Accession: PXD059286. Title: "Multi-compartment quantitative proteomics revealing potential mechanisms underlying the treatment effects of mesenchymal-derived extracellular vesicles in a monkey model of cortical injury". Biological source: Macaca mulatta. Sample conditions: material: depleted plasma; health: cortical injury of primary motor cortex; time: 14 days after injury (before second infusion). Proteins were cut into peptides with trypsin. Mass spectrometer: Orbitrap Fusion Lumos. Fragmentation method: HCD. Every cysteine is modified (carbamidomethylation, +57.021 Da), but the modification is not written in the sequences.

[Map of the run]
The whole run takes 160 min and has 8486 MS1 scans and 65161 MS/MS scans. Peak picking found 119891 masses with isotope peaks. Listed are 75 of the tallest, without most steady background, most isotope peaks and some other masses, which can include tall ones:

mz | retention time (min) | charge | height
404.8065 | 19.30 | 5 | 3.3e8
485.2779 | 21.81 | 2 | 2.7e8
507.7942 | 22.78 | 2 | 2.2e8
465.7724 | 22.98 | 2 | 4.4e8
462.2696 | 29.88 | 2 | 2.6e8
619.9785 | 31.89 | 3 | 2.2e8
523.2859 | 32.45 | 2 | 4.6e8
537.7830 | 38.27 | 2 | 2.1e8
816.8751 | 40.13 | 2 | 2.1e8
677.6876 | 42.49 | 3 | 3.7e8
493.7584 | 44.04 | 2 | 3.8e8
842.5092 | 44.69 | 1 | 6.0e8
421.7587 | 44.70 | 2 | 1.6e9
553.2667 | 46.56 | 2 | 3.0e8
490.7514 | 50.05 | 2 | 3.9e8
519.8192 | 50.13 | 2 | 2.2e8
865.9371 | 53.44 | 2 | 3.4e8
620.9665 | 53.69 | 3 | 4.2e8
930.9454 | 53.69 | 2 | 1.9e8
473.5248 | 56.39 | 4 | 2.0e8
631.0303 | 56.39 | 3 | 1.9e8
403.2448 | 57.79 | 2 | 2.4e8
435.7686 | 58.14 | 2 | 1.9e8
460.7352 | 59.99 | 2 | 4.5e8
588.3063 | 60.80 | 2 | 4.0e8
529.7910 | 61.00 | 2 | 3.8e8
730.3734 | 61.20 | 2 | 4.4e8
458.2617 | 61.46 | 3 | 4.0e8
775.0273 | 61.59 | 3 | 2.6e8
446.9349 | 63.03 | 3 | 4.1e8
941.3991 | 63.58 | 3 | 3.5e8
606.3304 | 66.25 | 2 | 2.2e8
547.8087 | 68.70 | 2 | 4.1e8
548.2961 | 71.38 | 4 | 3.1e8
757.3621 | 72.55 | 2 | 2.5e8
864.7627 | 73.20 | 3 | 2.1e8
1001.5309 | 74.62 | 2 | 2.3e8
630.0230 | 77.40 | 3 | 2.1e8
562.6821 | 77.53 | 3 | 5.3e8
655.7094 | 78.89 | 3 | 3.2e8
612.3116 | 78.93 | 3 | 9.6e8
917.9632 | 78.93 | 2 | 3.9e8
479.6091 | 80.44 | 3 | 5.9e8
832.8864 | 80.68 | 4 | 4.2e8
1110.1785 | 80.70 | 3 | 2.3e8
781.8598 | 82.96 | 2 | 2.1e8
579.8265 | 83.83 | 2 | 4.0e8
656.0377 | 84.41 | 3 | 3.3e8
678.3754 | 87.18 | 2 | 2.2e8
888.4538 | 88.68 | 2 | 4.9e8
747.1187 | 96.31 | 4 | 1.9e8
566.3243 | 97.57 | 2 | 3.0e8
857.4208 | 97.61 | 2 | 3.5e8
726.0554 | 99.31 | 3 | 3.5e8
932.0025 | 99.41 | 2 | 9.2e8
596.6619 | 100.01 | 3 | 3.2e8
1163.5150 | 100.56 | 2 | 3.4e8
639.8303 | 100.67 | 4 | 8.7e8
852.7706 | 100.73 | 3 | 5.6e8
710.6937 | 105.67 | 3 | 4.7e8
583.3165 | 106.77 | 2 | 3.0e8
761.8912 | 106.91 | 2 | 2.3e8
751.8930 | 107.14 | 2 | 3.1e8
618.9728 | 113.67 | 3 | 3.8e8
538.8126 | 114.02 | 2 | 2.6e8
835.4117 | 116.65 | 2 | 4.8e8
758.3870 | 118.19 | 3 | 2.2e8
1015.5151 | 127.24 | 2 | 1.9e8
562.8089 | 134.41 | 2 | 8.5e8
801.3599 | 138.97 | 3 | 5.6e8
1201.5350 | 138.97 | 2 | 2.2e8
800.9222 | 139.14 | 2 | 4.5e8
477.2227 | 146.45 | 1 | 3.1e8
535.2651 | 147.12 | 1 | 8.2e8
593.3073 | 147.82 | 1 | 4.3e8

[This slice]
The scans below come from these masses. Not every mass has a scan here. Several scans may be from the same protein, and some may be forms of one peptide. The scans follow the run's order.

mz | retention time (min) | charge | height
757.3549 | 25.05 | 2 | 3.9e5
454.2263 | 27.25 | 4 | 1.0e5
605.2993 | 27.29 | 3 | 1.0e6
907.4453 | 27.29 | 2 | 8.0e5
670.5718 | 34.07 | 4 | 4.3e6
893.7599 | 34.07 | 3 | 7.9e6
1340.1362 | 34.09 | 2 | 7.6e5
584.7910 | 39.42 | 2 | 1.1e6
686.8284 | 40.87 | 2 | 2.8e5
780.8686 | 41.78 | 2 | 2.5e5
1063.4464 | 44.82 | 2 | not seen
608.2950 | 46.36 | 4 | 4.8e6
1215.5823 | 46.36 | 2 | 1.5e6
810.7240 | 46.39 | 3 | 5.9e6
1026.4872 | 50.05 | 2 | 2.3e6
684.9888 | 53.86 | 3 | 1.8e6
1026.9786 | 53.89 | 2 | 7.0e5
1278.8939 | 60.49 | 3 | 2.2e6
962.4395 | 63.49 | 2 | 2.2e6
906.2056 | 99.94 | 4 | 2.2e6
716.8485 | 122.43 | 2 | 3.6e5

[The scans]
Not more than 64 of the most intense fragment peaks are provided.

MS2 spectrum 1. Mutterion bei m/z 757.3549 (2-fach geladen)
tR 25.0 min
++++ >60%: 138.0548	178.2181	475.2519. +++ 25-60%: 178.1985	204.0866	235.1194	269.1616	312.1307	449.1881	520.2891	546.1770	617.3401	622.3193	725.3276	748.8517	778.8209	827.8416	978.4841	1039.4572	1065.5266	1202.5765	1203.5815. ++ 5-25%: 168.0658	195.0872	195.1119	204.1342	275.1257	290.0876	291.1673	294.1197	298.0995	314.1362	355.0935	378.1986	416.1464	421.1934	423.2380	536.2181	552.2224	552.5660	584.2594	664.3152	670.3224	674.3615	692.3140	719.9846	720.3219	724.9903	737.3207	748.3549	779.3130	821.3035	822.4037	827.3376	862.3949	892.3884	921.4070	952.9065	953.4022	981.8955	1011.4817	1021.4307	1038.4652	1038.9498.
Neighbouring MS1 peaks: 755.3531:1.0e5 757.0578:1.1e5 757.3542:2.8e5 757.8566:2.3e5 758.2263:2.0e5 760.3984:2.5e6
Leading candidate: SSHHSGVAEFPSSGK 99%
Labelled peaks: 475.25: y5, 1039.46: b10, 1065.53: y11, 312.13: b3, 1203.58: y12 iso1, 622.32: y6, 978.48: y10, 748.85: parent-17^2, 1202.58: y12, 449.19: b4, 748.35: parent-18^2, 892.39: b9, 536.22: b5, 294.12: b3-18, 822.40: y8, 421.19: a4, 291.17: y3, 692.31: b7, 204.13: y2, 670.32: y13^2, 378.20: y4, 664.32: a7

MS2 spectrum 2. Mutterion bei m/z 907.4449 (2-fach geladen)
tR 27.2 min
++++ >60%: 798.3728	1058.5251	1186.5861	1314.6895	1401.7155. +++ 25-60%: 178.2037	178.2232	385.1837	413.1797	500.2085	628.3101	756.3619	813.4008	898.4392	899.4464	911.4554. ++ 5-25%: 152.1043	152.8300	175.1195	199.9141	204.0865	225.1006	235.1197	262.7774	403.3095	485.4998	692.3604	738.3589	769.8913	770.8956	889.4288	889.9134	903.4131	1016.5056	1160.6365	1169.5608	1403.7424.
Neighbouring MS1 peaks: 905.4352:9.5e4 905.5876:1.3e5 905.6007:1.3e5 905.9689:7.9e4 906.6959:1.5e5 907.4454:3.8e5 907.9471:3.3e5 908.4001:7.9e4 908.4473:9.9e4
Leading candidate: TSSHSKQFISSTAYNR 99%
Labelled peaks: 1058.53: y9, 1186.59: y10, 798.37: y7, 1401.72: y12, 1314.69: y11, 911.46: y8, 898.44: parent-18^2, 756.36: b7, 385.18: a4, 628.31: b6, 500.21: b5, 413.18: b4, 813.40: y14^2, 1016.51: b9, 738.36: b7-18, 175.12: y1, 1169.56: y10-17, 769.89: y13^2, 692.36: y12-18^2

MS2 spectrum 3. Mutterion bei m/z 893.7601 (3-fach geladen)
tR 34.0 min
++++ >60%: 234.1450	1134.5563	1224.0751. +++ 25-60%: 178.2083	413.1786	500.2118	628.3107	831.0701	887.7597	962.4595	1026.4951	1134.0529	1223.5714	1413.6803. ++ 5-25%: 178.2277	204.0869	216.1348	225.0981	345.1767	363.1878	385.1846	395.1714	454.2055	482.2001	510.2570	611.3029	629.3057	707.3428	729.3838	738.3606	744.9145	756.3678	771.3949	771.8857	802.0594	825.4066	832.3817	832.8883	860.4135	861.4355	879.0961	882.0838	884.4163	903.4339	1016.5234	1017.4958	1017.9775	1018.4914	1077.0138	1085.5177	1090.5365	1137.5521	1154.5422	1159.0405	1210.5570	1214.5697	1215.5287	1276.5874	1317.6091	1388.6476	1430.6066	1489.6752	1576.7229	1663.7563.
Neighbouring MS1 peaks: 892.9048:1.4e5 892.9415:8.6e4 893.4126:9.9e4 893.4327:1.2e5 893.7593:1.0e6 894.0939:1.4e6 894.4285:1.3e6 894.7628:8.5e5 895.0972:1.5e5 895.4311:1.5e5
Against scan 2, this peptide measures about 865.38 Da heavier. The peaks in common include scan 2's b4, b5, b6, b7 and b9. Moved by the same mass: that scan's y7 to 1663.76 (y15 here).
Leading candidate: TSSHSKQFISSTAYNREGSTFESK 99%
Labelled peaks: 234.15: y2, 1224.08: b22^2 iso1, 1134.56: y20^2 iso1, 887.76: parent-18^3, 1134.05: y20^2, 1026.50: y18^2, 1223.57: b22^2, 962.46: y17^2, 413.18: b4, 500.21: b5, 628.31: b6, 831.07: y22^3, 1090.54: y19^2, 802.06: y21^3, 1663.76: y15, 363.19: y3, 385.18: a4, 216.13: y2-18, 225.10: int SH, 903.43: b8, 1159.04: b21^2, 345.18: y3-18, 1154.54: y10, 1317.61: y11, 832.89: y15^2 iso1, 756.37: b7, 1085.52: b20^2, 1388.65: y12, 738.36: b7-18, 1017.98: y18-17^2, 510.26: y4, 482.20: b5-18, 1016.52: b9, 395.17: b4-18, 1214.57: b22-18^2, 611.30: y5, 832.38: y15^2, 1576.72: y14

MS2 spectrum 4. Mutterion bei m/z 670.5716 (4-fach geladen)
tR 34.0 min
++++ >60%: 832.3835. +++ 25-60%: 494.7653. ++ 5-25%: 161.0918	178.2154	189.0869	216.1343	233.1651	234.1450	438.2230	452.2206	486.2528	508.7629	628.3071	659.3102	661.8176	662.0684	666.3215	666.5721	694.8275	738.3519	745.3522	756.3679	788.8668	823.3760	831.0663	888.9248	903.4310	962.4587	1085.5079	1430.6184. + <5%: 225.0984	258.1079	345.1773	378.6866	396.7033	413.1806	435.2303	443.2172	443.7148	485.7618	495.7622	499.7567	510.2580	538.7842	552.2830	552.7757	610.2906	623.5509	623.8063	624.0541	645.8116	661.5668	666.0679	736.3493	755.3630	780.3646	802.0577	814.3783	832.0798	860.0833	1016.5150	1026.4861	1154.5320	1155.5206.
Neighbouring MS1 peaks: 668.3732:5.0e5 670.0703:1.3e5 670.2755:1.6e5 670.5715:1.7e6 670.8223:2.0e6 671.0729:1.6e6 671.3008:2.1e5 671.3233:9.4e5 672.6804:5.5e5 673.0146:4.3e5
Same neutral mass as scan 3, at another charge and at about the same time. Shared peaks include that scan's y2, y4, y10, y15^2, y17^2, y18^2, y21^3 and y22^3.
Leading candidate: TSSHSKQFISSTAYNREGSTFESK 99%
Labelled peaks: 832.38: y15^2, 234.15: y2, 788.87: y14^2, 452.22: b8^2, 888.92: y16^2, 745.35: y13^2, 508.76: b9^2, 903.43: b8, 694.83: y12^2, 659.31: y11^2, 962.46: y17^2, 756.37: b7, 628.31: b6, 823.38: y15-18^2, 161.09: a2, 831.07: y22^3, 666.32: parent-17^4, 666.57: parent-17^4 iso1, 216.13: y2-18, 189.09: b2, 738.35: b7-18, 1085.51: b20^2, 802.06: y21^3, 1154.53: y10, 413.18: b4, 225.10: int SH, 666.07: parent-18^4, 258.11: b3-18, 1016.52: b9, 623.81: y22^4 iso1, 378.69: b7^2, 780.36: y14-17^2, 552.28: b10^2, 860.08: y23^3, 345.18: y3-18, 510.26: y4, 443.71: b8-18^2 iso1, 1026.49: y18^2, 624.05: y22^4 iso2, 755.36: y7, 610.29: b6-18, 499.76: b9-18^2, 736.35: y13-18^2, 443.22: b8-18^2, 623.55: y22^4

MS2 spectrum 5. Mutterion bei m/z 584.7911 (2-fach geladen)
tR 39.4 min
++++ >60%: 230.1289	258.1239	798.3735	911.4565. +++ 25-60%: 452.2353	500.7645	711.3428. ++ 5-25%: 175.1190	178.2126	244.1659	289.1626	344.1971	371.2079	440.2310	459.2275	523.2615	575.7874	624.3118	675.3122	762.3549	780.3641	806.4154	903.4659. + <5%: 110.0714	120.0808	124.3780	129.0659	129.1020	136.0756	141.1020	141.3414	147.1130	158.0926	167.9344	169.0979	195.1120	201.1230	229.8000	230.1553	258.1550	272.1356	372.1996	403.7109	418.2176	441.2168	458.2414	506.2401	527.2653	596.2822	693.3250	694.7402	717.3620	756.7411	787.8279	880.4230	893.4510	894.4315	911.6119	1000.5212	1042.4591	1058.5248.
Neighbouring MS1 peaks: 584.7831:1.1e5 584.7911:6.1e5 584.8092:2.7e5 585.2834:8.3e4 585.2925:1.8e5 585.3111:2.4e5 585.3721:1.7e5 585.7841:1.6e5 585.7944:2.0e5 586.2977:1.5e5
Leading candidate: no confident match

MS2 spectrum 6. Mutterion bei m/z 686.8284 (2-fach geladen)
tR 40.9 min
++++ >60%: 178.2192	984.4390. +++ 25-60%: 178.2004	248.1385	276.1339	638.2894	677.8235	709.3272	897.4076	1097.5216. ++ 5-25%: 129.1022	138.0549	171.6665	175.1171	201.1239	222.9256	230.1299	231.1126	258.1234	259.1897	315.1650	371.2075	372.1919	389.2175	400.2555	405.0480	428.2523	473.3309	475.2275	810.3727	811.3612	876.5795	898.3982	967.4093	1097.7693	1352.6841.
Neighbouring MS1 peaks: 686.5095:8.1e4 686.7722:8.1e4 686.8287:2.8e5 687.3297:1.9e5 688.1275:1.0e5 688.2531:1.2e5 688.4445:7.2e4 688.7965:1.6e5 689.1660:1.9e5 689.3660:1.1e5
Leading candidate: QFISSTAYNREG 99%
Labelled peaks: 984.44: y9, 1097.52: y10, 677.82: parent-18^2, 638.29: y5, 897.41: y8, 248.14: a2, 709.33: y6, 276.13: b2, 810.37: y7, 258.12: b2-18, 389.22: b3, 372.19: b3-17, 201.12: int IS, 371.21: b3-18, 967.41: y9-17, 475.23: y4

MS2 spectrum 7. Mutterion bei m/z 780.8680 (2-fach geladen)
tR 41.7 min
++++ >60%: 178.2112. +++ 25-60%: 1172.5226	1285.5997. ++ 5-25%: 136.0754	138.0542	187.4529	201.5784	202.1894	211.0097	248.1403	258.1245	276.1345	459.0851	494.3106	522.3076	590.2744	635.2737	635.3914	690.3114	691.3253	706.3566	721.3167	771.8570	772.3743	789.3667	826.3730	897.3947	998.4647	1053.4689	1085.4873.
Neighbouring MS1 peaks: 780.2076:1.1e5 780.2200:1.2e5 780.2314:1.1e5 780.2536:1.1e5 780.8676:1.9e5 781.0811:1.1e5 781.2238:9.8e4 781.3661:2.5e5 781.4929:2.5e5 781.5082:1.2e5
Against scan 6, the neutral mass is about 188.08 Da heavier. Shared peaks include scan 6's b2. Moved by the same mass: that scan's y5 to 826.37 (y7 here), y6 to 897.39 (y8 here), y7 to 998.46 (y9 here), y8 to 1085.49 (y10 here), y9 to 1172.52 (y11 here).
Leading candidate: QFISSTAYNREGST 90%
Labelled peaks: 1172.52: y11, 1285.60: y12, 248.14: a2, 771.86: parent-18^2, 1085.49: y10, 826.37: y7, 998.46: y9, 897.39: y8, 276.13: b2, 258.12: b2-18, 136.08: immonium Y

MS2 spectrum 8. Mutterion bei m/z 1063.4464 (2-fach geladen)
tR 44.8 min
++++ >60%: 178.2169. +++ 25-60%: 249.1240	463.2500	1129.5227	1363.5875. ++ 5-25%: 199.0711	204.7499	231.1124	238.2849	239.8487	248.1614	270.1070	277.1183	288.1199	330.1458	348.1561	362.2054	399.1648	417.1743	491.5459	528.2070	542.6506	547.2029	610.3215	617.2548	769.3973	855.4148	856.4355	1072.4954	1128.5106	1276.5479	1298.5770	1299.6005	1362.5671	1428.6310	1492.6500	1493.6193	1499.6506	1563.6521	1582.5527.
Leading candidate: EFASEAESM[Oxidation]GSESGTFTNTK 90%
Labelled peaks: 249.12: a2, 463.25: y4, 855.41: y8, 1128.51: y11, 277.12: b2, 362.21: y3, 330.15: b3-18, 417.17: b4-18, 610.32: y5, 288.12: int ASE, 1362.57: y13, 1298.58: y13-64, 617.25: b6-18, 248.16: y2, 348.16: b3, 270.11: int ASE-18

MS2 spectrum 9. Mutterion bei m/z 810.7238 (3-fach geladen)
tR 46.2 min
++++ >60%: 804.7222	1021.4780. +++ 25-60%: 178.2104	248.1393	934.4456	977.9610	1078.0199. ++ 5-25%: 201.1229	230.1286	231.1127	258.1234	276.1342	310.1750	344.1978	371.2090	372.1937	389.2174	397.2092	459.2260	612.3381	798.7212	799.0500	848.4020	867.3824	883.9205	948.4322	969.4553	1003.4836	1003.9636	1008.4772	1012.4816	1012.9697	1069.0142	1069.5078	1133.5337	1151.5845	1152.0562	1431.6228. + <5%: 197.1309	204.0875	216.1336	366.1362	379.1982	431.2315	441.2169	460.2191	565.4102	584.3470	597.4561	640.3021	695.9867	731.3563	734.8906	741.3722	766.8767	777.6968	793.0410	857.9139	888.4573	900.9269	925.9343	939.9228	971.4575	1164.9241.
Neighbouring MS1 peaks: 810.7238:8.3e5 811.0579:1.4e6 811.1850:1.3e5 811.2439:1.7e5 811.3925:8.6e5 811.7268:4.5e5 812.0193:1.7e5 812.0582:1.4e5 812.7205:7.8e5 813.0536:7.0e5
Leading candidate: QFISSTAYNREGSTFESKSYK 99%
Labelled peaks: 1021.48: y18^2, 804.72: parent-18^3, 1078.02: y19^2, 977.96: y17^2, 248.14: a2, 934.45: y16^2, 276.13: b2, 258.12: b2-18, 397.21: y3, 883.92: y15^2, 848.40: y14^2, 372.19: b3-17, 612.34: y5, 389.22: b3, 1069.51: y19-17^2, 459.23: b4-17, 1012.97: y18-17^2, 969.46: y17-17^2, 1012.48: b9, 310.18: y2, 371.21: b3-18, 1008.48: b18-18^2, 1133.53: y10, 201.12: int IS, 1069.01: y19-18^2, 925.93: y16-17^2, 216.13: int SK, 766.88: y13^2, 379.20: y3-18, 640.30: b11-18^2, 900.93: b16-18^2, 741.37: y6, 888.46: y7

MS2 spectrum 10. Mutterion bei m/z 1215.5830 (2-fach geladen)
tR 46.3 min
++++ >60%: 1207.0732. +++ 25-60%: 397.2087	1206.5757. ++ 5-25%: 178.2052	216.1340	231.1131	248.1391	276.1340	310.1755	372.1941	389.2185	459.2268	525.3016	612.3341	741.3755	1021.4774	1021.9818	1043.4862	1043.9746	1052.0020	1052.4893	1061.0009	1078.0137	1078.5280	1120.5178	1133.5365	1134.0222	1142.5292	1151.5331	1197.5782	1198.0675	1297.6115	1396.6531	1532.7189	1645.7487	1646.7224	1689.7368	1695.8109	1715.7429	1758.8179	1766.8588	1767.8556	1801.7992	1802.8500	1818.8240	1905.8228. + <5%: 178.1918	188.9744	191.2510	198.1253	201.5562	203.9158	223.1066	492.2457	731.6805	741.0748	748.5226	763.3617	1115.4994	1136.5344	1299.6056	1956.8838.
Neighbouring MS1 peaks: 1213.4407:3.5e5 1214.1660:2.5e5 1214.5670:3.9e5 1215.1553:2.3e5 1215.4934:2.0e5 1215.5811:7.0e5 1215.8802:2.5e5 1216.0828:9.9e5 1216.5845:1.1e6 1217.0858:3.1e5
Same neutral mass as scan 9, at another charge and at about the same time. The peaks in common include scan 9's b3, y2, y3, y5, y6, y10, y18^2 and y19^2.
Leading candidate: QFISSTAYNREGSTFESKSYK 98%
Labelled peaks: 1207.07: parent-17^2, 1206.58: parent-18^2, 397.21: y3, 612.33: y5, 276.13: b2, 1052.49: b19-17^2, 248.14: a2, 1061.00: b19^2, 1133.54: y10, 1134.02: b20-17^2, 1818.82: b16, 1021.98: y18^2 iso1, 389.22: b3, 525.30: y4, 1151.53: y20^2, 1142.53: b20^2, 1532.72: y13, 1021.48: y18^2, 216.13: int SK, 310.18: y2, 1052.00: b19-18^2, 1695.81: y14, 741.38: y6, 1767.86: y15 iso1, 1297.61: b11, 459.23: b4-17, 1801.80: b16-17, 1766.86: y15, 372.19: b3-17, 1078.01: y19^2, 198.13: int SK-18, 492.25: int FESK

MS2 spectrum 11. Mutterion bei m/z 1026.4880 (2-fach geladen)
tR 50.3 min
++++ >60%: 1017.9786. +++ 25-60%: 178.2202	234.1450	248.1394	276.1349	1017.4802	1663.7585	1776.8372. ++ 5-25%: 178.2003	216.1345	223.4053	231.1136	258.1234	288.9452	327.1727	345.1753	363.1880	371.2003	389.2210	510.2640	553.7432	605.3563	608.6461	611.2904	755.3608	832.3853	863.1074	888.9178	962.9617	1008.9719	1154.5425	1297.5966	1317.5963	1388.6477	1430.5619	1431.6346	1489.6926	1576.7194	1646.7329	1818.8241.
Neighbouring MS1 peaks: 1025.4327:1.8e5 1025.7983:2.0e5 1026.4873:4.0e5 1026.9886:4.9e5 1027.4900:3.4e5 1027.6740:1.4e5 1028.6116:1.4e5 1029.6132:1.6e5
Against scan 9, the neutral mass is about 378.19 Da lighter. The peaks in common include scan 9's b2 and b3. Shifted by that mass, divided by the ion's charge: that scan's y5 to 234.15 (y2 here), y6 to 363.19 (y3 here), y7 to 510.26 (y4 here), y10 to 755.36 (y7 here), y18^2 to 832.39 (y15^2 here).
Leading candidate: QFISSTAYNREGSTFESK 99%
Labelled peaks: 1017.98: parent-17^2, 1663.76: y15, 276.13: b2, 1017.48: parent-18^2, 248.14: a2, 234.15: y2, 1776.84: y16, 1317.60: y11, 389.22: b3, 1489.69: y13, 1154.54: y10, 1388.65: y12, 1818.82: b16, 258.12: b2-18, 832.39: y15^2, 1576.72: y14, 510.26: y4, 363.19: y3, 888.92: y16^2, 1297.60: b11, 345.18: y3-18, 755.36: y7, 1646.73: y15-17, 216.13: y2-18

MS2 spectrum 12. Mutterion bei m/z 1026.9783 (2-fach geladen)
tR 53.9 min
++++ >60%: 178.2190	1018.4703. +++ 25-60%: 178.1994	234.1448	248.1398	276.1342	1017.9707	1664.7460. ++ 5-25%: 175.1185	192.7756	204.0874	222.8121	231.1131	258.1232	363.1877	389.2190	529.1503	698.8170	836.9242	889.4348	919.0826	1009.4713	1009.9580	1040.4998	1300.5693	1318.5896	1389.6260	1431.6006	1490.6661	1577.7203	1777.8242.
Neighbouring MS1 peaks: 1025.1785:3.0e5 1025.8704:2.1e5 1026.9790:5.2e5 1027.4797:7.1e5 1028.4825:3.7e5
Compared with scan 11, the neutral mass is about 0.98 Da heavier. The peaks in common include scan 11's b2, b3, y2 and y3. Shifted by that mass: scan 11's y11 to 1318.59, y12 to 1389.63, y13 to 1490.67, y14 to 1577.72, y15 to 1664.75.
Leading candidate: QFISSTAYN[Deamidated]REGSTFESK 98%
Labelled peaks: 1018.47: parent-17^2, 1664.75: y15, 276.13: b2, 248.14: a2, 1017.97: parent-18^2, 234.14: y2, 1490.67: y13, 1777.82: y16, 1040.50: y9, 258.12: b2-18, 1389.63: y12, 363.19: y3, 1318.59: y11, 1300.57: y11-18, 1577.72: y14, 389.22: b3

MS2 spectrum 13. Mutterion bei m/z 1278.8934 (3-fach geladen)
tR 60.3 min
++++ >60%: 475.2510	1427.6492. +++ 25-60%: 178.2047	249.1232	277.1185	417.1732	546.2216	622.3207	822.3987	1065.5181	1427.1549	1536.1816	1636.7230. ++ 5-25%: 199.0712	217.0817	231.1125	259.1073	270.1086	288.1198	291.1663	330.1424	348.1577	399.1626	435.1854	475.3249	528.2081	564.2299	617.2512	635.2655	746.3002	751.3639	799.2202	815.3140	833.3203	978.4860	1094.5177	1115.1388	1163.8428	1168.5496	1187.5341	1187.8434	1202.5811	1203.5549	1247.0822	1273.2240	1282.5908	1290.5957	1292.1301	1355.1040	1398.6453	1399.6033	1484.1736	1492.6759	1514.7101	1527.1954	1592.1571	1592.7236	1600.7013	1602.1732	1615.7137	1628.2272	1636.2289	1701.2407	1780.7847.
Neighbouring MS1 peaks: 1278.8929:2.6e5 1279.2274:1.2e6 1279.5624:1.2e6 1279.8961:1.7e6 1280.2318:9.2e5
Compared with scan 1, the neutral mass is about 2320.96 Da heavier. Shared peaks include that scan's y3, y5, y6, y8, y10, y11 and y12.
Leading candidate: EFASEAESMGSESGTFTNTKETSSHHSGVAEFPSSGK 99%
Labelled peaks: 475.25: y5, 1427.65: y28^2 iso1, 622.32: y6, 1427.15: y28^2, 1636.72: y32^2 iso1, 249.12: a2, 1536.18: y30^2, 822.40: y8, 277.12: b2, 1065.52: y11, 417.17: b4-18, 546.22: b5-18, 617.25: b6-18, 978.49: y10, 1492.68: y29^2, 288.12: int ASE, 1290.60: y25^2, 1273.22: parent-17^3, 1202.58: y12, 1398.65: y27^2, 751.36: y7, 348.16: b3, 330.14: b3-18, 1247.08: y24^2, 1636.23: y32^2, 635.27: b6, 833.32: b8-18, 270.11: int ASE-18, 1355.10: y26^2, 1600.70: y31^2, 564.23: b5, 199.07: int SE-18, 1094.52: y21^2, 746.30: b7-18, 435.19: b4, 259.11: b2-18, 291.17: y3, 1484.17: y29-17^2, 217.08: int SE, 1527.20: y30-18^2

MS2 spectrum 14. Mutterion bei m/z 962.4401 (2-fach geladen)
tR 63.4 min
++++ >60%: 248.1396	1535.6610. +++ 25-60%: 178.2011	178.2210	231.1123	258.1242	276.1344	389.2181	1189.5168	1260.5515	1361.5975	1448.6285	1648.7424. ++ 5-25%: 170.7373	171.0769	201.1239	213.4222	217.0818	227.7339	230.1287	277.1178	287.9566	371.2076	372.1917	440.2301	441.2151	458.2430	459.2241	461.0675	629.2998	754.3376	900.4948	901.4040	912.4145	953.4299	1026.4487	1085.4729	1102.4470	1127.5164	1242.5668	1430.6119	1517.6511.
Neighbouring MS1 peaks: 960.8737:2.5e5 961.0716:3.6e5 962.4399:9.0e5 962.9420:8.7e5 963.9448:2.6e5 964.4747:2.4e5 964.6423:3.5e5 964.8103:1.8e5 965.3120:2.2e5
Against scan 11, the neutral mass is about 128.10 Da lighter. Recurring here: that scan's b2 and b3. Moved by the same mass: that scan's y10 to 1026.45 (y9 here), y11 to 1189.52 (y10 here), y12 to 1260.55 (y11 here), y13 to 1361.60 (y12 here), y14 to 1448.63 (y13 here).
Leading candidate: QFISSTAYNREGSTFES 99%
Labelled peaks: 1535.66: y14, 248.14: a2, 276.13: b2, 1648.74: y15, 1260.55: y11, 1361.60: y12, 1189.52: y10, 1448.63: y13, 258.12: b2-18, 389.22: b3, 1026.45: y9, 953.43: parent-18^2, 372.19: b3-17, 459.22: b4-17, 217.08: y2-18, 1430.61: y13-18, 371.21: b3-18, 901.40: b16-17^2, 458.24: b4-18, 1517.65: y14-18, 912.41: y8, 277.12: int FE, 201.12: int IS

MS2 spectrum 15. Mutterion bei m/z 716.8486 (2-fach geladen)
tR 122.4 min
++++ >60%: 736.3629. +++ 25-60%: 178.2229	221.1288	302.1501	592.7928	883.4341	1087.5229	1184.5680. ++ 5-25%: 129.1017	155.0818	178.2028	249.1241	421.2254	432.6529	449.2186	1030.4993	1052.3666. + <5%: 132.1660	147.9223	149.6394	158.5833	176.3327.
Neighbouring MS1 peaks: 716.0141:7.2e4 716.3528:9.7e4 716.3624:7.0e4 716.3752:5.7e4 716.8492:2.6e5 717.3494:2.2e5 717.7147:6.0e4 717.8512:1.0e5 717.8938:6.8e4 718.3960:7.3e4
Leading candidate: TFPGFFPSTFRE 90%
Labelled peaks: 736.36: y6, 1184.57: y10, 221.13: a2, 883.43: y7, 592.79: y10^2, 302.15: int FPG, 1087.52: y9, 1030.50: y8, 155.08: int PG, 449.22: int FPGF, 249.12: b2

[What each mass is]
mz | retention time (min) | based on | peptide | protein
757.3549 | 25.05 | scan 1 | SSHHSGVAEFPSSGK | FGA
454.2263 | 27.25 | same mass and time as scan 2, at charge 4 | TSSHSKQFISSTAYNR | FGA
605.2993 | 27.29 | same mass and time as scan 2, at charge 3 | TSSHSKQFISSTAYNR | FGA
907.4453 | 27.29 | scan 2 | TSSHSKQFISSTAYNR | FGA
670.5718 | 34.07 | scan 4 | TSSHSKQFISSTAYNREGSTFESK | FGA
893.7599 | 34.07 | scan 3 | TSSHSKQFISSTAYNREGSTFESK | FGA
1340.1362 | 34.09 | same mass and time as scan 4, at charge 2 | TSSHSKQFISSTAYNREGSTFESK | FGA
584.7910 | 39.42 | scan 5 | no label | -
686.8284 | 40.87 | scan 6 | QFISSTAYNREG | FGA
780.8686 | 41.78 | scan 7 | QFISSTAYNREGST | FGA
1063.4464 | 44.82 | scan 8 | EFASEAESM[Oxidation]GSESGTFTNTK | FGA
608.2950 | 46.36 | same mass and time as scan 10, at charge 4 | QFISSTAYNREGSTFESKSYK | FGA
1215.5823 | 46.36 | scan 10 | QFISSTAYNREGSTFESKSYK | FGA
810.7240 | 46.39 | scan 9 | QFISSTAYNREGSTFESKSYK | FGA
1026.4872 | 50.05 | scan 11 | QFISSTAYNREGSTFESK | FGA
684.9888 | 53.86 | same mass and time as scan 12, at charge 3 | QFISSTAYN[Deamidated]REGSTFESK | FGA
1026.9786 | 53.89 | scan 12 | QFISSTAYN[Deamidated]REGSTFESK | FGA
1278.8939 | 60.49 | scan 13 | EFASEAESMGSESGTFTNTKETSSHHSGVAEFPSSGK | FGA
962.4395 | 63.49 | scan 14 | QFISSTAYNREGSTFES | FGA
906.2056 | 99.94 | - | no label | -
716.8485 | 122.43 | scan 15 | TFPGFFPSTFRE | FGA

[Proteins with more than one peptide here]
- Scans 1, 2, 3, 4, 6, 7, 8, 9, 10, 11, 12, 13, 14 and 15: 11 peptides of Fibrinogen alpha chain (FGA, F6UZ60). These scans cover residues 590-664 of its 928 residues.